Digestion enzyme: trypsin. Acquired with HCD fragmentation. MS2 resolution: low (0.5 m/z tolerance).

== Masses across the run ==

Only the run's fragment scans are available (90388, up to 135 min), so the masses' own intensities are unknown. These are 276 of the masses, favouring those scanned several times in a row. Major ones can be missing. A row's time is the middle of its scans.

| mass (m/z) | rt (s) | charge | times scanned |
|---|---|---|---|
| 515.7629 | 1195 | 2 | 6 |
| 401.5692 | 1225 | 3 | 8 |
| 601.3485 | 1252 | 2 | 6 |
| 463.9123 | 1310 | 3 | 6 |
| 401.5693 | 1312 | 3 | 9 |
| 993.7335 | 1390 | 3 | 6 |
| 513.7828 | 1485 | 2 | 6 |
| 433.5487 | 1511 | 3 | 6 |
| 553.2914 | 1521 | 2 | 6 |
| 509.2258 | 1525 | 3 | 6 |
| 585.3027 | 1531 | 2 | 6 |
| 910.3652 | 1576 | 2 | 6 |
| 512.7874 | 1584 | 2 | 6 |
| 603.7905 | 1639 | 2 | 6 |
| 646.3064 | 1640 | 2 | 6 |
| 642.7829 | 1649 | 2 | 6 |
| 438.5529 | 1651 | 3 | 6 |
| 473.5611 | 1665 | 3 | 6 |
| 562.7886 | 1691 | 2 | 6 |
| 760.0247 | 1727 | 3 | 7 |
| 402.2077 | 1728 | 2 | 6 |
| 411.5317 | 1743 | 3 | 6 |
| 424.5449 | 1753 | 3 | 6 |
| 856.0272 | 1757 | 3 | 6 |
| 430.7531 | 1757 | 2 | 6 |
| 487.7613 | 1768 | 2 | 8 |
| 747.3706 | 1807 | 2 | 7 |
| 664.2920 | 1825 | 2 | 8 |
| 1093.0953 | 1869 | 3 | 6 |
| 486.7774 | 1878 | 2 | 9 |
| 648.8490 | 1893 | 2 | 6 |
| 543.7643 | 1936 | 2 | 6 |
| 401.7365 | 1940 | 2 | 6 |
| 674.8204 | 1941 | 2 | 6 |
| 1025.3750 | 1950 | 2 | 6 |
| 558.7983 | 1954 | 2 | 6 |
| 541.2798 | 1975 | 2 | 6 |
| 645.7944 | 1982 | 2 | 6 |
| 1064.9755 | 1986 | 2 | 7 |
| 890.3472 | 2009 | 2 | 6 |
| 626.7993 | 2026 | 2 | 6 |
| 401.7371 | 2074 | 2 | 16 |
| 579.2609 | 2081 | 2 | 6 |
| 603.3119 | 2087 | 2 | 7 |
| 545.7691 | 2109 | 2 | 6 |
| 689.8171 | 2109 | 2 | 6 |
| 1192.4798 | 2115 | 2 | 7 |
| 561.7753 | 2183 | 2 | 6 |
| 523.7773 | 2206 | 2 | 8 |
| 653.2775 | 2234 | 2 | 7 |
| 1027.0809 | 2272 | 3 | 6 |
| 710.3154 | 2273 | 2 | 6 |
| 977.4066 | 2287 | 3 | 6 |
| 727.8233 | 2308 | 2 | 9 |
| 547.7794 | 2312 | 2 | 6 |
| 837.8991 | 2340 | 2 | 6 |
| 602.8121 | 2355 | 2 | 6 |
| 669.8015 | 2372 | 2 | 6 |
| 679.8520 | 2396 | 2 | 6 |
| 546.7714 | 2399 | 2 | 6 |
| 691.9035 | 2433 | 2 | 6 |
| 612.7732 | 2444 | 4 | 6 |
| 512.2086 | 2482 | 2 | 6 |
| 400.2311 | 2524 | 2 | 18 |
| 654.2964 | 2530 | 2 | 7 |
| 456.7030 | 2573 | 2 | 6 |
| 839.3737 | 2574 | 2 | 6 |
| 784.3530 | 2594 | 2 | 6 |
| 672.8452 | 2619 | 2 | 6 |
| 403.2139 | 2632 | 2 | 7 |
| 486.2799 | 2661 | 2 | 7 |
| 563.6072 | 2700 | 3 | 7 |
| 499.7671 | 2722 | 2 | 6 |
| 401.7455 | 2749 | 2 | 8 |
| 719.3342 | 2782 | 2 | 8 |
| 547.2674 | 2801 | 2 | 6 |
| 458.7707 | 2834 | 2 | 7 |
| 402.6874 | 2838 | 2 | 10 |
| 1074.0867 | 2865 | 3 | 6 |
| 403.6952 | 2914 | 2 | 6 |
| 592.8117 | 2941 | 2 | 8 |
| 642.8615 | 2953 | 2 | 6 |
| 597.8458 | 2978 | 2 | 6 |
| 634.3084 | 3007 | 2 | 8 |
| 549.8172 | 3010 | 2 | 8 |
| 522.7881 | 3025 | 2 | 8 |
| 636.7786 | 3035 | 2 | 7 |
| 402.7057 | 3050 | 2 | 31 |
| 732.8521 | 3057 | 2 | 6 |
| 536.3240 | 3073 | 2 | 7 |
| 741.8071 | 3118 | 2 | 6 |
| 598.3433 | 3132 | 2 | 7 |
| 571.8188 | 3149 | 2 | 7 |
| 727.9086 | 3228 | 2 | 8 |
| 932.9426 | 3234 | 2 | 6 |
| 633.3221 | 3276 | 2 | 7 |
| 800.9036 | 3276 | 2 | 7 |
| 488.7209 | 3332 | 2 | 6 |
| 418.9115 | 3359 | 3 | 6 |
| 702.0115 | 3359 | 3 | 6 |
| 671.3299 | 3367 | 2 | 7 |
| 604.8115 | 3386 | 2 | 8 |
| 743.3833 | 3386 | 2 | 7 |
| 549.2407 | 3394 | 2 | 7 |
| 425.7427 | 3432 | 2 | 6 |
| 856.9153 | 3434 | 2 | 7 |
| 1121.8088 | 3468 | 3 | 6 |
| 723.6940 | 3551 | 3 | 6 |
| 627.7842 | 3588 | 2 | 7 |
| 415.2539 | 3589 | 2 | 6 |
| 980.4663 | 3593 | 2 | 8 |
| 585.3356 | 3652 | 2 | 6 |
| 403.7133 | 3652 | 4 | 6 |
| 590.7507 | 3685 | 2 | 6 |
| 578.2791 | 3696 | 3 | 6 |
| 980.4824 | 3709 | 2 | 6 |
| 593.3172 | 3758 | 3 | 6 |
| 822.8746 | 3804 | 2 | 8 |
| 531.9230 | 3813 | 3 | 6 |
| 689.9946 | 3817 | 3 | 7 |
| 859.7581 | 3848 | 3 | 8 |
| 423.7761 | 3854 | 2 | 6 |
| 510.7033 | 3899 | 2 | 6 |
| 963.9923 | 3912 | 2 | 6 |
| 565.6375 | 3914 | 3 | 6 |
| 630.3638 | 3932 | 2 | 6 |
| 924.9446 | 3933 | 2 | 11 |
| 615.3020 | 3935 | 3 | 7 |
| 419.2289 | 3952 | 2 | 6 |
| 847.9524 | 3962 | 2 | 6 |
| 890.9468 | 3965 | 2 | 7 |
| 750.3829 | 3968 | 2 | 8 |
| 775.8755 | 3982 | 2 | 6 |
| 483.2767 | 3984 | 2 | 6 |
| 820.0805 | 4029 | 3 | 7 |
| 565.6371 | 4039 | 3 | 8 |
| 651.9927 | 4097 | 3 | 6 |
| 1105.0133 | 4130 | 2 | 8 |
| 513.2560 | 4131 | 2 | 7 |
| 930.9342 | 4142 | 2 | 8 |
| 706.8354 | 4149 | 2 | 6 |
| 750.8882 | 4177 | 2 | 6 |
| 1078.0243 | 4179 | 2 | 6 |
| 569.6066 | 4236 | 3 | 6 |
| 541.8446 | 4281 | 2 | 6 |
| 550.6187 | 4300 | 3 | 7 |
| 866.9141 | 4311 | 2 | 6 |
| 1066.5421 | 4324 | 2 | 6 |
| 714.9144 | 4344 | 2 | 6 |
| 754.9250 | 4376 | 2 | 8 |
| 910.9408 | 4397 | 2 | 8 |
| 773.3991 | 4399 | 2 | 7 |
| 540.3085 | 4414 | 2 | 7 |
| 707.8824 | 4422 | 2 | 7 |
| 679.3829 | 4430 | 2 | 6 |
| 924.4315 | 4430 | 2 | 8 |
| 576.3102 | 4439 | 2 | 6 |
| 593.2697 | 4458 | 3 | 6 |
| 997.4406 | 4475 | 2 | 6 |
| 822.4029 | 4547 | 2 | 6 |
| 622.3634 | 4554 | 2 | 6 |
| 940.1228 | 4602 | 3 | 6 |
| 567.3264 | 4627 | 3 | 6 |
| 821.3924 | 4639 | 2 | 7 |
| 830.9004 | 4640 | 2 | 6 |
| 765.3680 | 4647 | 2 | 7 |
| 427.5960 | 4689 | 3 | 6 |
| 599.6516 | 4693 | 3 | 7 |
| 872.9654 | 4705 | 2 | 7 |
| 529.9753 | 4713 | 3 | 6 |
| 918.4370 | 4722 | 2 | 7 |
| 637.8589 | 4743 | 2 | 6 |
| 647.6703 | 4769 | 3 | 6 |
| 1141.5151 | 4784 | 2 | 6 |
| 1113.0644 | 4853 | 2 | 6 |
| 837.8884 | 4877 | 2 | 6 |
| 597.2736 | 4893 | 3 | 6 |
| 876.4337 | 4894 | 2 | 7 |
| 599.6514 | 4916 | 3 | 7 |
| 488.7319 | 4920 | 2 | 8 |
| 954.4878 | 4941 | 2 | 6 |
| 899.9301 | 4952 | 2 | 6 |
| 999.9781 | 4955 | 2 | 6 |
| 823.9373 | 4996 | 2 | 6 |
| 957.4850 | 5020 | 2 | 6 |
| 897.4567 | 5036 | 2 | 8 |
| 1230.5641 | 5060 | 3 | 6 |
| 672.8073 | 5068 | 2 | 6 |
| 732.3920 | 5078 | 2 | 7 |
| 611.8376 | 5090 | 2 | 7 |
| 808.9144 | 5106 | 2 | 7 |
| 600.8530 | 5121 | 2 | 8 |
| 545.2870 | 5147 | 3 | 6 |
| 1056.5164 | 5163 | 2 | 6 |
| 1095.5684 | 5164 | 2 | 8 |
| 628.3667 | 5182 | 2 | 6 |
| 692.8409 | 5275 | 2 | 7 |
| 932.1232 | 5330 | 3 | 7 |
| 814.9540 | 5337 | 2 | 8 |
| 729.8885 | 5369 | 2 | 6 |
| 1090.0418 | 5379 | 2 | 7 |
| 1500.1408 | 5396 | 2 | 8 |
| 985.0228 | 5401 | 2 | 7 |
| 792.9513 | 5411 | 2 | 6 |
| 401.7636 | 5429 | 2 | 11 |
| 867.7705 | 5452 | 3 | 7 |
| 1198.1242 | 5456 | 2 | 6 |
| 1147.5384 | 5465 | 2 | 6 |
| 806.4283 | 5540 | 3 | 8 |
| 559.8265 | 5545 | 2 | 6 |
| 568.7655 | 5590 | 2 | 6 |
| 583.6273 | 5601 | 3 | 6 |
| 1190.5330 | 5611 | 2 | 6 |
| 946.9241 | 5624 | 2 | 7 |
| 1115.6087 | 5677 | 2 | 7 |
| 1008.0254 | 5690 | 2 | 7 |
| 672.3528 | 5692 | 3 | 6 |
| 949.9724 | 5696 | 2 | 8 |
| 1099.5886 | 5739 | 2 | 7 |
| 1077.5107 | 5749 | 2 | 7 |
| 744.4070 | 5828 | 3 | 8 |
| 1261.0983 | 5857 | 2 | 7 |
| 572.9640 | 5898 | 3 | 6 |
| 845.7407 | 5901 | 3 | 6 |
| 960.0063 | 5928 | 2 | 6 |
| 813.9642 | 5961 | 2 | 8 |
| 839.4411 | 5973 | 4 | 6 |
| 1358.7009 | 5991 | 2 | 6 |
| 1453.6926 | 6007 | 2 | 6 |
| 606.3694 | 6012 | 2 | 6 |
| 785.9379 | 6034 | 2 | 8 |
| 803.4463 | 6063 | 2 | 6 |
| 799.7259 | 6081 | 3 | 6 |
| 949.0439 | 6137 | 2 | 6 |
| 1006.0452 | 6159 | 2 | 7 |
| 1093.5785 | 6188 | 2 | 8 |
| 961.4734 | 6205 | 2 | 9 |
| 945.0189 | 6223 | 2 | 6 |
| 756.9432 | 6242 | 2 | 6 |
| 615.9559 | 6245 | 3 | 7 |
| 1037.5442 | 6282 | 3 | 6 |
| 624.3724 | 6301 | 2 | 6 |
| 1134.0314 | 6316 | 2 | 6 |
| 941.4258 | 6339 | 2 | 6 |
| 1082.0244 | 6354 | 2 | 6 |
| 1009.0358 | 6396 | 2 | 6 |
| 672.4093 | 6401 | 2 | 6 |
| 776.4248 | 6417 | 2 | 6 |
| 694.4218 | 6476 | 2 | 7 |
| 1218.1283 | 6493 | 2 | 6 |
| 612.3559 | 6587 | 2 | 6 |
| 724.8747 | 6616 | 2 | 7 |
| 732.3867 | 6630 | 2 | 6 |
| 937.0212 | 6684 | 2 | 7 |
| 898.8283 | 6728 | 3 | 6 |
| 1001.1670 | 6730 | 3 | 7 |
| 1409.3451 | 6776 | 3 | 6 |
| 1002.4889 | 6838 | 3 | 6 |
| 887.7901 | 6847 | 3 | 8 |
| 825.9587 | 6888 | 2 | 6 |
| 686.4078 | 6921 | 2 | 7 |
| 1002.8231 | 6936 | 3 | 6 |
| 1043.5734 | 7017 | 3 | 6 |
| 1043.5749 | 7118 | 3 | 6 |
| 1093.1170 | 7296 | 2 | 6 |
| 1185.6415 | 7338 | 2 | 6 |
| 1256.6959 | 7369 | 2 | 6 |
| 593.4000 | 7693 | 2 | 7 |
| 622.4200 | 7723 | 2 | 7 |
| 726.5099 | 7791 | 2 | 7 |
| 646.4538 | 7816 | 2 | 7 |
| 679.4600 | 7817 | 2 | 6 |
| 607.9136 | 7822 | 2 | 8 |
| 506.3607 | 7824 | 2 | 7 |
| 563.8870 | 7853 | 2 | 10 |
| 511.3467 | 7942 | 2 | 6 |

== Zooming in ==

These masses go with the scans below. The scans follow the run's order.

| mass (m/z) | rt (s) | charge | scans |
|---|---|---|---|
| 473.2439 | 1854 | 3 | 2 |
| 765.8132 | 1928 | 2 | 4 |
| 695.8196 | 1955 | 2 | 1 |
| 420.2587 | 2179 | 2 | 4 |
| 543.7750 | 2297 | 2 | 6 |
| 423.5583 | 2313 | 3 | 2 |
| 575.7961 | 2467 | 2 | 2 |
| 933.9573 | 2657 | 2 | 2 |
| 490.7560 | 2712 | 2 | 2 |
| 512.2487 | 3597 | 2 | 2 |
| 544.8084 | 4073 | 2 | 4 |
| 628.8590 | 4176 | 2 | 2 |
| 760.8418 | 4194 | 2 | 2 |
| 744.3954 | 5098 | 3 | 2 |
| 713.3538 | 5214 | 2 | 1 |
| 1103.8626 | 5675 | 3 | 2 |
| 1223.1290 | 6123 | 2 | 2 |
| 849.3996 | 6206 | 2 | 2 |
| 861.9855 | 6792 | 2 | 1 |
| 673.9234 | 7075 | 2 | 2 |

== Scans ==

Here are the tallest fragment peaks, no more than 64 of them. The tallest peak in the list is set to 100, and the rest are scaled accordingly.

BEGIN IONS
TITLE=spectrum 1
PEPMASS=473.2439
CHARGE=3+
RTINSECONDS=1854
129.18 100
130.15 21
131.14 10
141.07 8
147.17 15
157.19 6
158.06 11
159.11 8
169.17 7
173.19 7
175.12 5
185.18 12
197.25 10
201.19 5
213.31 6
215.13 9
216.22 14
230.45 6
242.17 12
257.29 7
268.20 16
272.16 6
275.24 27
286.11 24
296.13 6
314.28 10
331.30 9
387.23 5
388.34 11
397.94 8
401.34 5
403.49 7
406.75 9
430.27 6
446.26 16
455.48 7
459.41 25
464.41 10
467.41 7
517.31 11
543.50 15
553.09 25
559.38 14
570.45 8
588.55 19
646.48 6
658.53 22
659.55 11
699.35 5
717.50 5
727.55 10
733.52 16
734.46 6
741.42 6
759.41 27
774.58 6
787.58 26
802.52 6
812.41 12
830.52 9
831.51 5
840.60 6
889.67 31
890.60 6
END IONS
Call: [+27.9949]-EGVSKDDAEALKK (highly likely)
Fragment assignments: 129.18 [y1-H2O+], 147.17 [y1+], 158.06 [b1+], 215.13 [b2+], 257.29 [y2-H2O+], 275.24 [y2+], 286.11 [a3+], 296.13 [b3-H2O+], 388.34 [y3+], 401.34 [b4+], 406.75 [b8-H2O++], 459.41 [y4+], 553.09 [y10++], 570.45 [y5-H2O+], 588.55 [y5+], 741.42 [b7-H2O+], 759.41 [b7+], 774.58 [y7+], 812.41 [b8-H2O+], 830.52 [b8+], 831.51 [b8+ isotope], 889.67 [y8+], 890.60 [y8+ isotope]

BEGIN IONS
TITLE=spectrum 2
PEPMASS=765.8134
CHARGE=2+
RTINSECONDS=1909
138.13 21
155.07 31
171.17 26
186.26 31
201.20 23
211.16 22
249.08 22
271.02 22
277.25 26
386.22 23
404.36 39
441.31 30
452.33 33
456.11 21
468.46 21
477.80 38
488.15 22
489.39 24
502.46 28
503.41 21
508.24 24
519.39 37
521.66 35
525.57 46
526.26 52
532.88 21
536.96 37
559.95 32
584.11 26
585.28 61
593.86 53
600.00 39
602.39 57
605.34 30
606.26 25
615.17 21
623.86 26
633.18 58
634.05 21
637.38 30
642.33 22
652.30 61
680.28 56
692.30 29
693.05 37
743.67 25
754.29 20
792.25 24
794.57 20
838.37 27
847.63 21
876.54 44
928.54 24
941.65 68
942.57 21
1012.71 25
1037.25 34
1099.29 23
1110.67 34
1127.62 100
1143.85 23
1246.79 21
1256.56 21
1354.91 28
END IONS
Call: AGGAM[+15.9949]DAFNEM[+15.9949]EQK (almost certain)
Fragment assignments: 186.26 [b3+], 386.22 [b5-H2O+], 404.36 [y3+ or b5+], 519.39 [b6+], 794.57 [y6+], 941.65 [y7+], 942.57 [y7+ isotope], 1012.71 [y8+], 1127.62 [y9+], 1256.56 [b12+]

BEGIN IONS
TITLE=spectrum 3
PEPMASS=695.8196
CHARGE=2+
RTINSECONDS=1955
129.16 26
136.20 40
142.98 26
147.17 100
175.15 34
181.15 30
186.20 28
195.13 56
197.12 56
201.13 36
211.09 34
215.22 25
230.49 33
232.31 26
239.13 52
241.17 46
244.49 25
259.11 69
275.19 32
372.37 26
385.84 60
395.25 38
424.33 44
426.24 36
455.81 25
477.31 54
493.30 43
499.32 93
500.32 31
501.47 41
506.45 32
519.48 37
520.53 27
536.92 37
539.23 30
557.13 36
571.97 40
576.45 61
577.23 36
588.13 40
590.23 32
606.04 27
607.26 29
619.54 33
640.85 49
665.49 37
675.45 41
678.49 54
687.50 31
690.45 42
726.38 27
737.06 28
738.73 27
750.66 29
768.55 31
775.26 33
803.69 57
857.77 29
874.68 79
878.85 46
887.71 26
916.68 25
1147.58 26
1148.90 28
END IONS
Call: EEEEAQVTDNVK (almost certain)
Fragment assignments: 129.16 [y1-H2O+], 147.17 [y1+], 241.17 [b2-H2O+], 259.11 [b2+], 499.32 [b4-H2O+], 500.32 [b4-H2O+ isotope], 576.45 [y5+], 588.13 [b5+], 675.45 [y6+], 803.69 [y7+], 874.68 [y8+], 916.68 [b8+]

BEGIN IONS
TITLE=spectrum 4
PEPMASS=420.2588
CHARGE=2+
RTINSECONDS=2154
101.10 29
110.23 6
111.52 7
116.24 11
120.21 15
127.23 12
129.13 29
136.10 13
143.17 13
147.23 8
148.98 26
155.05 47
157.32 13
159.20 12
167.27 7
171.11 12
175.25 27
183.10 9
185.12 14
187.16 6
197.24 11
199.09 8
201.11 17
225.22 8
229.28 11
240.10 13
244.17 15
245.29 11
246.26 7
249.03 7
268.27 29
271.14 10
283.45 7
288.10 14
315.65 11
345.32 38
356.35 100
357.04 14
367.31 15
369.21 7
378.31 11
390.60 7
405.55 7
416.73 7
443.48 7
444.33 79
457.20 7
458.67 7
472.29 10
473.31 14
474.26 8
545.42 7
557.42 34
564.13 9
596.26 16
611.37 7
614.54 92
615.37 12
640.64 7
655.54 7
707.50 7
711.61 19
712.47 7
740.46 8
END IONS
Call: GAPGIVVAR (almost certain)
Fragment assignments: 101.10 [a2+], 129.13 [b2+], 175.25 [y1+], 246.26 [y2+], 345.32 [y3+], 356.35 [y7++], 378.31 [b5-H2O+], 444.33 [y4+], 557.42 [y5+], 614.54 [y6+], 615.37 [y6+ isotope], 711.61 [y7+], 712.47 [y7+ isotope]

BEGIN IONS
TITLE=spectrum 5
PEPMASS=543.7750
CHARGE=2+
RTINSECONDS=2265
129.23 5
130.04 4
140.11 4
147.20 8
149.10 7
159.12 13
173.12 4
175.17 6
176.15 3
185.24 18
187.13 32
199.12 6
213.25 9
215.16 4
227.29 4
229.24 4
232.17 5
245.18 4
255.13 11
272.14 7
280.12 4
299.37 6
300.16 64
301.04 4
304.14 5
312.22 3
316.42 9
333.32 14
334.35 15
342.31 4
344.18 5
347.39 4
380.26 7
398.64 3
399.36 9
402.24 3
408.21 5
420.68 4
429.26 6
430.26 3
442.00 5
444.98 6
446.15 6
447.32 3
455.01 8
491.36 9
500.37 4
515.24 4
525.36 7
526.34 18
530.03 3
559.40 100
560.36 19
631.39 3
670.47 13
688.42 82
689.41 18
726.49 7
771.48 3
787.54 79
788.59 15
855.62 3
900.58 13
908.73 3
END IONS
Call: DALVEPETGR (almost certain)
Fragment assignments: 159.12 [a2+], 175.17 [y1+], 187.13 [b2+], 232.17 [y2+], 300.16 [b3+], 333.32 [y3+], 399.36 [b4+], 500.37 [a5+], 559.40 [y5+], 560.36 [y5+ isotope], 670.47 [y6-H2O+], 688.42 [y6+], 689.41 [y6+ isotope], 726.49 [a7+], 787.54 [y7+], 788.59 [y7+ isotope], 855.62 [b8+], 900.58 [y8+]

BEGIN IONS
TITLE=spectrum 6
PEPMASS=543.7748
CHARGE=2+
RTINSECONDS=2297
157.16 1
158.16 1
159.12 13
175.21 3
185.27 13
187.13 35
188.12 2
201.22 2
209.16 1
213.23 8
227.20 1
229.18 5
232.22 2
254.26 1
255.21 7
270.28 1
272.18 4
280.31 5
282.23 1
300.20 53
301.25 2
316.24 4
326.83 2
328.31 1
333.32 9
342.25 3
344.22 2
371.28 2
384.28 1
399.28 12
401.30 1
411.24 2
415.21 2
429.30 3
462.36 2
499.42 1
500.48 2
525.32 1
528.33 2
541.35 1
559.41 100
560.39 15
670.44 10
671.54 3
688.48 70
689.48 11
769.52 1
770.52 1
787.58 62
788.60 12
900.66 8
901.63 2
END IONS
Same precursor as scan 5. The peaks in common include scan 5's b4+, y1+, y2+, y3+, y5+, y6+, y7+ and y8+.
Call: DALVEPETGR (almost certain)
Fragment assignments: 159.12 [a2+], 175.21 [y1+], 187.13 [b2+], 232.22 [y2+], 272.18 [a3+], 280.31 [y5++], 300.20 [b3+], 316.24 [y3-NH3+], 333.32 [y3+], 371.28 [a4+], 399.28 [b4+], 462.36 [y4+], 528.33 [b5+], 559.41 [y5+], 560.39 [y5+ isotope], 670.44 [y6-H2O+], 671.54 [y6-H2O+ isotope], 688.48 [y6+], 689.48 [y6+ isotope], 787.58 [y7+], 788.60 [y7+ isotope], 900.66 [y8+], 901.63 [y8+ isotope]

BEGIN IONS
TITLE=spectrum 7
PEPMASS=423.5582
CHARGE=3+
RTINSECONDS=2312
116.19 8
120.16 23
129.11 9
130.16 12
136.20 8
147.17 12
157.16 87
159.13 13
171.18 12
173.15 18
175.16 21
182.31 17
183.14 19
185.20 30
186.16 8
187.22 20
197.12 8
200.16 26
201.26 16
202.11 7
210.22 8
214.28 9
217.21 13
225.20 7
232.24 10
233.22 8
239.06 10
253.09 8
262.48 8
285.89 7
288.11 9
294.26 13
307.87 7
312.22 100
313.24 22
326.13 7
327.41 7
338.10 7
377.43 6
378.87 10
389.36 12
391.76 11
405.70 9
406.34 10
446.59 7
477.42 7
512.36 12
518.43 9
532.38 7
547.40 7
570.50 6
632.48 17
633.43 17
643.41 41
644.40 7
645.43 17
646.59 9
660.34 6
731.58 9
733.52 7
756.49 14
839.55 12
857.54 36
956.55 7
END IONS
Call: AIQVTLSEDHR (almost certain)
Fragment assignments: 157.16 [a2+ or y1-H2O+], 175.16 [y1+], 185.20 [b2+], 214.28 [y3++], 294.26 [y2-H2O+], 312.22 [y2+], 378.87 [y6++], 643.41 [y5+], 644.40 [y5+ isotope], 756.49 [y6+], 857.54 [y7+], 956.55 [y8+]

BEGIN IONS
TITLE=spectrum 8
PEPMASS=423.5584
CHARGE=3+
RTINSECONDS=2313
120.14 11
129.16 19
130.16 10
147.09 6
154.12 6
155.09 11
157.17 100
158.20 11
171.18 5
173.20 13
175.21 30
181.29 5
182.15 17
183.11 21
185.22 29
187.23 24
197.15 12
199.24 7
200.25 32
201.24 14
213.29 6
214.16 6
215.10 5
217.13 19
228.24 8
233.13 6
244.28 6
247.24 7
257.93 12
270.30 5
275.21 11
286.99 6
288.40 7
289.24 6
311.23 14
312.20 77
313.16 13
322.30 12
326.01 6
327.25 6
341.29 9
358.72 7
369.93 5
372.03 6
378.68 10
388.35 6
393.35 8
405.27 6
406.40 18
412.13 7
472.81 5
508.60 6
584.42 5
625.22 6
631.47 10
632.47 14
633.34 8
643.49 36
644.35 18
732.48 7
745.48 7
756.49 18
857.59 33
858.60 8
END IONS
Same precursor as scan 7 and at about the same time. The peaks in common include that scan's b2+, y1+, y2+, y5+, y6+, y6++ and y7+.
Call: AIQVTLSEDHR (almost certain)
Fragment assignments: 157.17 [a2+ or y1-H2O+], 175.21 [y1+], 185.22 [b2+], 312.20 [y2+], 322.30 [y5++], 378.68 [y6++], 643.49 [y5+], 644.35 [y5+ isotope], 756.49 [y6+], 857.59 [y7+], 858.60 [y7+ isotope]

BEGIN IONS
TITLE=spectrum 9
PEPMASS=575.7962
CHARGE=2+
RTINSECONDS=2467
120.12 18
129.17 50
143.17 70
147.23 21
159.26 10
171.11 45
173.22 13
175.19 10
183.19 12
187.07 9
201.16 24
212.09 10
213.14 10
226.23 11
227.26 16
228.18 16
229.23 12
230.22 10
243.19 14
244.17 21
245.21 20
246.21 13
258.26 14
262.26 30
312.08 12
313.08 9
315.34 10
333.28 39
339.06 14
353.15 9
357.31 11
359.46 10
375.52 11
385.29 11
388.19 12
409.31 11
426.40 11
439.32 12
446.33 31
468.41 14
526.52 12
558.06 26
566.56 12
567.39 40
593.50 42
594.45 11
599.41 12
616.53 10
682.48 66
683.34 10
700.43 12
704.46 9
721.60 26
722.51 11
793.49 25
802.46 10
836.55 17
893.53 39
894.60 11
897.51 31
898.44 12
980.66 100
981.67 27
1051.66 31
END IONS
Call: VASGDQFIASR (almost certain)
Fragment assignments: 120.12 [Imm-F], 143.17 [a2+], 171.11 [b2+], 175.19 [y1+], 258.26 [b3+], 262.26 [y2+], 315.34 [b4+], 333.28 [y3+], 446.33 [y4+], 526.52 [y10++], 593.50 [y5+], 594.45 [y5+ isotope], 704.46 [y6-NH3+], 721.60 [y6+], 722.51 [y6+ isotope], 836.55 [y7+], 893.53 [y8+], 894.60 [y8+ isotope], 980.66 [y9+], 981.67 [y9+ isotope], 1051.66 [y10+]

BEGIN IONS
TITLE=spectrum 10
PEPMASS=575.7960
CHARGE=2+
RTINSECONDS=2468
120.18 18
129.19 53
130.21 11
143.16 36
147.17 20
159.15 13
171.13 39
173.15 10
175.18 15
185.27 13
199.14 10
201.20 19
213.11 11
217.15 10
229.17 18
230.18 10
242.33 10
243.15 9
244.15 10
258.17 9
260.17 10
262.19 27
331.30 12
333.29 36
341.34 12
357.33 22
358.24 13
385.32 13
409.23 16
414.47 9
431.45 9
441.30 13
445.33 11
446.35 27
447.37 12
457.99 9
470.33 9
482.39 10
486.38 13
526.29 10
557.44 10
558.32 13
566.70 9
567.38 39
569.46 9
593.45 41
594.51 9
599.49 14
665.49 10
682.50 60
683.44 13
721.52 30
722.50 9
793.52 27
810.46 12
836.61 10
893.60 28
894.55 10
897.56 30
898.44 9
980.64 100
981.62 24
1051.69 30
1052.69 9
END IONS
Same precursor as scan 9 and at about the same time. The peaks in common include scan 9's y3+, y4+, y5+, y6+, y7+, y8+, y9+ and y10+.
Call: VASGDQFIASR (almost certain)
Fragment assignments: 120.18 [Imm-F], 143.16 [a2+], 171.13 [b2+], 175.18 [y1+], 258.17 [b3+], 262.19 [y2+], 333.29 [y3+], 446.35 [y4+], 558.32 [b6+], 593.45 [y5+], 594.51 [y5+ isotope], 721.52 [y6+], 722.50 [y6+ isotope], 836.61 [y7+], 893.60 [y8+], 894.55 [y8+ isotope], 980.64 [y9+], 981.62 [y9+ isotope], 1051.69 [y10+], 1052.69 [y10+ isotope]

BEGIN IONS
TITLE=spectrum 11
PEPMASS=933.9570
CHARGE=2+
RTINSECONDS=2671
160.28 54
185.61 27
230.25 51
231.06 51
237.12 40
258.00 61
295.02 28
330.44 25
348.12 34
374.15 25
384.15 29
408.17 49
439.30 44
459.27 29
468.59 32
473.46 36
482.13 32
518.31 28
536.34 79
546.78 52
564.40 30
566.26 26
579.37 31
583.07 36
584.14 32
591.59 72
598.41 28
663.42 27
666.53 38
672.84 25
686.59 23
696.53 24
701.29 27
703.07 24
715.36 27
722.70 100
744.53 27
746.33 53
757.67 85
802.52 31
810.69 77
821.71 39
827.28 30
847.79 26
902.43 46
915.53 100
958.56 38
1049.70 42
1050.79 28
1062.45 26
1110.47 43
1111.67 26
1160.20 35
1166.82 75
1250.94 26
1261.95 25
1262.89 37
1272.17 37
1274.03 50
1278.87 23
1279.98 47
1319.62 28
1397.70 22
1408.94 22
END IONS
Call: unknown

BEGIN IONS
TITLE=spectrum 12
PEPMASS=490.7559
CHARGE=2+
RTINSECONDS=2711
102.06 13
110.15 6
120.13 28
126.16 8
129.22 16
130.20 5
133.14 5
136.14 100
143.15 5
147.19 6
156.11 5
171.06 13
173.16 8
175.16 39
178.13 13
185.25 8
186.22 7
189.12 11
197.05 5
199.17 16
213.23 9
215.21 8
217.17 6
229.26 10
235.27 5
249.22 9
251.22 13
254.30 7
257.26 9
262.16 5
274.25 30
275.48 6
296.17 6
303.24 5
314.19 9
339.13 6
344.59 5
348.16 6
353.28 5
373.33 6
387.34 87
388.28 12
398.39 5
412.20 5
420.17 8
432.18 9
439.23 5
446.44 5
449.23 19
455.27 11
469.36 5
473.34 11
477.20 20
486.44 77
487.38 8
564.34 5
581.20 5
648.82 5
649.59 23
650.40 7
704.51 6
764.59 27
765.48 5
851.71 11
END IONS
Call: ESDYVIVR (almost certain)
Fragment assignments: 102.06 [a1+], 136.14 [Imm-Y], 175.16 [y1+], 189.12 [a2+], 199.17 [b2-H2O+], 217.17 [b2+], 257.26 [y2-NH3+], 274.25 [y2+], 314.19 [b3-H2O+], 387.34 [y3+], 388.28 [y3+ isotope], 469.36 [y4-NH3+], 477.20 [b4-H2O+], 486.44 [y4+], 487.38 [y4+ isotope], 649.59 [y5+], 650.40 [y5+ isotope], 764.59 [y6+], 765.48 [y6+ isotope], 851.71 [y7+]

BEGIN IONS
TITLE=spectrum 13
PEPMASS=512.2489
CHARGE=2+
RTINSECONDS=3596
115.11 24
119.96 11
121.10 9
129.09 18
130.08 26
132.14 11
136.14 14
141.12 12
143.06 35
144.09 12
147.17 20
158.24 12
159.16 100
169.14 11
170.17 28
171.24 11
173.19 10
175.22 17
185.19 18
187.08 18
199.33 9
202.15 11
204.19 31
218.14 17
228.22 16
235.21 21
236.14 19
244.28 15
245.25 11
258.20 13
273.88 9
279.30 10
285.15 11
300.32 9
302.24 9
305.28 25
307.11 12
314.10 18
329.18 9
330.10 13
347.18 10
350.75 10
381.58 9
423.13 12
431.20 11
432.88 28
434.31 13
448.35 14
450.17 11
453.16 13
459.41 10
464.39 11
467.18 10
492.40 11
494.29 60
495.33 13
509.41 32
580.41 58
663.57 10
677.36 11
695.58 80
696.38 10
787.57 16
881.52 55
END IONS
Call: AAWDAGFTGK (almost certain)
Fragment assignments: 115.11 [a2+], 143.06 [b2+], 147.17 [y1+], 159.16 [Imm-W], 204.19 [y2+], 305.28 [y3+], 329.18 [b3+], 434.31 [y4-H2O+], 509.41 [y5+], 580.41 [y6+], 695.58 [y7+], 881.52 [y8+]

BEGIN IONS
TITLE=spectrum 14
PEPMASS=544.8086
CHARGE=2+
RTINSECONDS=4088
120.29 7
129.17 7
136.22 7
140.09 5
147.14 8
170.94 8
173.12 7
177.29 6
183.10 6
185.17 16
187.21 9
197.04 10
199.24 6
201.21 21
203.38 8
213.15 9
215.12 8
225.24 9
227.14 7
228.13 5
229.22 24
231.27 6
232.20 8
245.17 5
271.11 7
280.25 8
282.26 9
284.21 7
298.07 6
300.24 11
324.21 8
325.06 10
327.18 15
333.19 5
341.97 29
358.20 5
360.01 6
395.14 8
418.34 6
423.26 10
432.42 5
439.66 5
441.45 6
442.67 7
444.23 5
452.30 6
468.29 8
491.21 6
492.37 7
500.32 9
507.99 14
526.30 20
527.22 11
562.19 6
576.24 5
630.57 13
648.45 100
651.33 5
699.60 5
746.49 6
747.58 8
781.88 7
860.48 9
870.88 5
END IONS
Call: EVLVPVGYGR (almost certain)
Fragment assignments: 136.22 [Imm-Y], 201.21 [a2+], 215.12 [y2-NH3+], 229.22 [b2+], 232.20 [y2+], 324.21 [b3-H2O+], 341.97 [b3+], 395.14 [y3+], 423.26 [b4-H2O+], 441.45 [b4+], 452.30 [y4+], 648.45 [y6+], 860.48 [y8+]

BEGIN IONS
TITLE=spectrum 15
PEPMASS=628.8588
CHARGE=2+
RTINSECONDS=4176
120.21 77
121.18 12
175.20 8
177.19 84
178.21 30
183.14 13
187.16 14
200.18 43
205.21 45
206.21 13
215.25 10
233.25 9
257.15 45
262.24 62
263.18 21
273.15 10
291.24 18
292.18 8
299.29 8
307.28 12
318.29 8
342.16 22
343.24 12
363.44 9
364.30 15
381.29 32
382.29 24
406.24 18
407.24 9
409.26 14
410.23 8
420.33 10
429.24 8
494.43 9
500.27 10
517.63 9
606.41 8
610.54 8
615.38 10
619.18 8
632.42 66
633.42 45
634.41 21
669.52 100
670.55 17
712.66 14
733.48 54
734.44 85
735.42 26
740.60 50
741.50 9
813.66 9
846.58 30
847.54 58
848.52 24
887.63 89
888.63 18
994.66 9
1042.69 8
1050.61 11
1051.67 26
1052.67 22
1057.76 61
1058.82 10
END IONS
Call: AQGLFAPGVQIR (almost certain)
Fragment assignments: 120.21 [Imm-F], 175.20 [y1+], 183.14 [b2-NH3+], 200.18 [b2+], 257.15 [b3+], 500.27 [b5-NH3+], 669.52 [y6+], 670.55 [y6+ isotope], 740.60 [y7+], 741.50 [y7+ isotope], 887.63 [y8+], 888.63 [y8+ isotope], 1057.76 [y10+], 1058.82 [y10+ isotope]

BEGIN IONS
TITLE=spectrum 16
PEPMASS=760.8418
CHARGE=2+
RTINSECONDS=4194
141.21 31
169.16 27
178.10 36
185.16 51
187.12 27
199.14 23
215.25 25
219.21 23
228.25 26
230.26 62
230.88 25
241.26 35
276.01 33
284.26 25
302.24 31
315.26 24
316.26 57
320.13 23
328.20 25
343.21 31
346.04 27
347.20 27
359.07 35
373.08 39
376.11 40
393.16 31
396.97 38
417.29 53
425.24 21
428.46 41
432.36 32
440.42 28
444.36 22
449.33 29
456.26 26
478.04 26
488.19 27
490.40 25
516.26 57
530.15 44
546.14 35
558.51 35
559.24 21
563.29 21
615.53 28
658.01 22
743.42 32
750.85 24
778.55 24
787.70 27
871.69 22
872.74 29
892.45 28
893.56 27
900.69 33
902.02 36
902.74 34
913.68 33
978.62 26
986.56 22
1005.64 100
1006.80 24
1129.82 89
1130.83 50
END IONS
Call: ADDDVIDADFKPAE (almost certain)
Fragment assignments: 169.16 [b2-H2O+], 187.12 [b2+], 219.21 [y2+], 284.26 [b3-H2O+], 302.24 [b3+], 316.26 [y3+], 417.29 [b4+], 444.36 [y4+], 488.19 [a5+], 516.26 [b5+], 892.45 [y8+], 1005.64 [y9+], 1006.80 [y9+ isotope]

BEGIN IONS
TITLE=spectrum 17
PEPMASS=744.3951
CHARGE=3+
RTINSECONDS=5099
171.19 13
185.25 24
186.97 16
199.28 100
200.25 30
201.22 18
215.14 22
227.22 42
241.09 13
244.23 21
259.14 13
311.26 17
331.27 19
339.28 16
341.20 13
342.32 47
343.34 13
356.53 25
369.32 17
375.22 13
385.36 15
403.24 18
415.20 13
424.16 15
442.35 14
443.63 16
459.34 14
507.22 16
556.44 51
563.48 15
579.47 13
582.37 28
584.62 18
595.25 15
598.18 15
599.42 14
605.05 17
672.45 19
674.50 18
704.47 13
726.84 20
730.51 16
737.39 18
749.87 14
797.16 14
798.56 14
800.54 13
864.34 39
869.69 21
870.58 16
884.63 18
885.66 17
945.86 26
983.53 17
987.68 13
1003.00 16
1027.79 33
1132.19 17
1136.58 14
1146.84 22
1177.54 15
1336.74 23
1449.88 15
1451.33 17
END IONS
Call: ILDYGAAYTHVSAAELPGAIAK (almost certain)
Fragment assignments: 199.28 [a2+], 227.22 [b2+], 331.27 [y3+], 342.32 [b3+], 385.36 [y4-NH3+], 442.35 [y5-NH3+], 459.34 [y5+], 556.44 [y6+], 704.47 [b7+], 798.56 [y8+], 864.34 [y18++], 869.69 [y9+], 945.86 [y19++], 1003.00 [y20++], 1027.79 [y11+]

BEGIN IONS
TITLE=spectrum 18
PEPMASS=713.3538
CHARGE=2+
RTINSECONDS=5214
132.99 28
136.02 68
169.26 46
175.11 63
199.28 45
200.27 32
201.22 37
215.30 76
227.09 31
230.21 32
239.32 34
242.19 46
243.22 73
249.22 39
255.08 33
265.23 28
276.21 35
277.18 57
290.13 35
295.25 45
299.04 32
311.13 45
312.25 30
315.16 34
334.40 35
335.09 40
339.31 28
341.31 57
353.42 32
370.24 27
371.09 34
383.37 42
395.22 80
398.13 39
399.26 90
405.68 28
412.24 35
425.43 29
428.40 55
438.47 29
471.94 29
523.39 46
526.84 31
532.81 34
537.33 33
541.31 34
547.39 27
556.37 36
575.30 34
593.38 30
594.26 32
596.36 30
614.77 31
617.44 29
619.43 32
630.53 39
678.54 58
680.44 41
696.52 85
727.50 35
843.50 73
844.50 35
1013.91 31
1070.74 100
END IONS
Call: ELLGGIYFDQDR (almost certain)
Fragment assignments: 175.11 [y1+], 215.30 [a2+], 243.22 [b2+], 290.13 [y2+], 339.31 [b3-NH3+], 680.44 [y5+], 843.50 [y6+], 844.50 [y6+ isotope], 1070.74 [y9+]

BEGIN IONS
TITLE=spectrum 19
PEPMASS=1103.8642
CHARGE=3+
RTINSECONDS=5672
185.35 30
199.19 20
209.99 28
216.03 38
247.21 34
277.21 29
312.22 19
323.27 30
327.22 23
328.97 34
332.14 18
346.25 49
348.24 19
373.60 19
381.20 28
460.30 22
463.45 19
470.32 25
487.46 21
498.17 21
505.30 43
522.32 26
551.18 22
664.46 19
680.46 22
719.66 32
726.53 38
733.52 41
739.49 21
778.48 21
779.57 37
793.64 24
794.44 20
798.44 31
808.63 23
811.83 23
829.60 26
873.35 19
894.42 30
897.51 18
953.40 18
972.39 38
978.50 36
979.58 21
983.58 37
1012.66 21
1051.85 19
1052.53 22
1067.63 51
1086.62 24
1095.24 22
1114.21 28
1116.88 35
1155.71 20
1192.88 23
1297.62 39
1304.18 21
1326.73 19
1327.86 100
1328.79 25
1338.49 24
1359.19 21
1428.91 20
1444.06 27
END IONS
Call: none found

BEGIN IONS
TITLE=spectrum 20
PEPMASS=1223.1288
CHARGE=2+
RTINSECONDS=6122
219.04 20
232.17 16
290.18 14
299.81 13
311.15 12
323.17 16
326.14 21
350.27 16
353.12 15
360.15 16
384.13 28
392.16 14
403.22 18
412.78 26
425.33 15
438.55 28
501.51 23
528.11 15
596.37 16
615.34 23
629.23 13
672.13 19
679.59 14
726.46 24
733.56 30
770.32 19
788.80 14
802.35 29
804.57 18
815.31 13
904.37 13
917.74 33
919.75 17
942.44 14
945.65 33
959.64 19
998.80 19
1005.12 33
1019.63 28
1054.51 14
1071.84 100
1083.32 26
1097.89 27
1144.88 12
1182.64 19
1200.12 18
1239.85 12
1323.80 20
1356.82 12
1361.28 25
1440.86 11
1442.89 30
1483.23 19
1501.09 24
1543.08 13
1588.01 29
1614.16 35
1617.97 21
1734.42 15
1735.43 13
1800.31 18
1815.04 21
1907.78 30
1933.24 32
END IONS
Call: LDPSSFGQLSTLQPGELGTIEQK (highly likely)
Fragment assignments: 326.14 [b3+], 788.80 [y7+], 804.57 [a8+], 917.74 [y8+], 945.65 [b9+], 1071.84 [y10+], 1356.82 [b13-H2O+], 1501.09 [y14+], 1614.16 [y15+]

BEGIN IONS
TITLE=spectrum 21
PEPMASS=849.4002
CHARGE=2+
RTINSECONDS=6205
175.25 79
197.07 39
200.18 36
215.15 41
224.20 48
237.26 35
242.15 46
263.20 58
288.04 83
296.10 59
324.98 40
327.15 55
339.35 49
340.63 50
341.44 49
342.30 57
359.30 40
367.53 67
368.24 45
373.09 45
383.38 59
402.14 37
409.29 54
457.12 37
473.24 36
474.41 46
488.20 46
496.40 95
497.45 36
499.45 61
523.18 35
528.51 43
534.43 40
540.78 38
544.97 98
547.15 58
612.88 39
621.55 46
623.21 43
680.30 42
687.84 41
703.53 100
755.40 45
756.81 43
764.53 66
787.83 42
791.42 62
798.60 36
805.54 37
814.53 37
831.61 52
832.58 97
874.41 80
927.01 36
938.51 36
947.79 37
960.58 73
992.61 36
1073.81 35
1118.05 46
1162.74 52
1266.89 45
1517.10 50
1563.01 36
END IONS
Call: [-17.0265]-QPSAEELSHDFLWR (highly likely)
Fragment assignments: 175.25 [y1+], 296.10 [b3+], 474.41 [y3+], 496.40 [b5+], 497.45 [b5+ isotope], 621.55 [y4+], 960.58 [y7+], 1073.81 [y8+]

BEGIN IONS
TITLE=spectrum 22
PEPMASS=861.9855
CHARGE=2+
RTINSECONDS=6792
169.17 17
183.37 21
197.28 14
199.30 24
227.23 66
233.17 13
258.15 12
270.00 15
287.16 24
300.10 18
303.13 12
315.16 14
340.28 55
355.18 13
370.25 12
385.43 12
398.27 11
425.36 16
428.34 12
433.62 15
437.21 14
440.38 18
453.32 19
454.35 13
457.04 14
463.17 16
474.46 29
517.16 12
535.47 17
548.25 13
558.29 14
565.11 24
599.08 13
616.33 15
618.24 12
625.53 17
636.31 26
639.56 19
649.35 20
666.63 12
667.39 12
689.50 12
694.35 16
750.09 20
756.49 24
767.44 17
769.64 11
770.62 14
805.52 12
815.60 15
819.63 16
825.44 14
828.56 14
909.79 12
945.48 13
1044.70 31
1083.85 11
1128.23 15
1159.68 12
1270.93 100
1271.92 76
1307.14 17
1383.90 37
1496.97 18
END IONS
Call: ILLLPEGLEELEAGAR (highly likely)
Fragment assignments: 199.30 [a2+], 227.23 [b2+], 303.13 [y3+], 340.28 [b3+], 425.36 [a4+], 453.32 [b4+], 616.33 [y6+], 636.31 [y12++], 805.52 [y15++], 1044.70 [y10+], 1270.93 [y12+], 1271.92 [y12+ isotope], 1383.90 [y13+], 1496.97 [y14+]

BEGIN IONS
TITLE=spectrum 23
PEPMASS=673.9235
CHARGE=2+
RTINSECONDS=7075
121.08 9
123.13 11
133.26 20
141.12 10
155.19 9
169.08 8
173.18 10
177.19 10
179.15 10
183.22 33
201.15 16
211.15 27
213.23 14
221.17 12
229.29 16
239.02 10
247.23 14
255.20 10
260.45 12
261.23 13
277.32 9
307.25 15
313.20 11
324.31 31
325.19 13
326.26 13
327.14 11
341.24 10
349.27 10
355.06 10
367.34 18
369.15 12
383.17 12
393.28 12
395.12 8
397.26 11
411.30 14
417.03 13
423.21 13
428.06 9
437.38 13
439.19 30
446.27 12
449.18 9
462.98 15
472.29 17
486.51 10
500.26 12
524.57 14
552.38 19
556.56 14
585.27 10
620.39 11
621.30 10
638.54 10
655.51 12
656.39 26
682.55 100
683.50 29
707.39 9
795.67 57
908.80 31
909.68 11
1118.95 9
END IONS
Call: DLPILLPIPSLR (almost certain)
Fragment assignments: 201.15 [a2+], 211.15 [b2-H2O+], 229.29 [b2+], 326.26 [b3+], 411.30 [a4+], 439.19 [b4+], 472.29 [y4+], 524.57 [a5+], 552.38 [b5+], 585.27 [y5+], 682.55 [y6+], 683.50 [y6+ isotope], 795.67 [y7+], 908.80 [y8+], 909.68 [y8+ isotope], 1118.95 [y10+]

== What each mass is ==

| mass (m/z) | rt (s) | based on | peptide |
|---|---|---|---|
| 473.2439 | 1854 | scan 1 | [+27.9949]-EGVSKDDAEALKK |
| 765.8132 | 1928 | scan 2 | AGGAM[+15.9949]DAFNEM[+15.9949]EQK |
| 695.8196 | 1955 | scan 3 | EEEEAQVTDNVK |
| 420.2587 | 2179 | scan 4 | GAPGIVVAR |
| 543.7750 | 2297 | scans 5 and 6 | DALVEPETGR |
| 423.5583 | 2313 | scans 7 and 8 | AIQVTLSEDHR |
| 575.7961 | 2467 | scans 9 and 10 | VASGDQFIASR |
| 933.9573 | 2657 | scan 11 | unknown |
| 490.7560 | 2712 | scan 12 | ESDYVIVR |
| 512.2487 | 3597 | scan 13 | AAWDAGFTGK |
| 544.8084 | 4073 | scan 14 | EVLVPVGYGR |
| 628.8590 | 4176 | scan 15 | AQGLFAPGVQIR |
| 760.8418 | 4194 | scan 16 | ADDDVIDADFKPAE |
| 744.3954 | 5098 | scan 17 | ILDYGAAYTHVSAAELPGAIAK |
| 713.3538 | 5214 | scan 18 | ELLGGIYFDQDR |
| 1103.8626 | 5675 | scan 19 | unknown |
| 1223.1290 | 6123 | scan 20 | LDPSSFGQLSTLQPGELGTIEQK |
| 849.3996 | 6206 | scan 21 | [-17.0265]-QPSAEELSHDFLWR |
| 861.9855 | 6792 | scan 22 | ILLLPEGLEELEAGAR |
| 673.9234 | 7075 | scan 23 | DLPILLPIPSLR |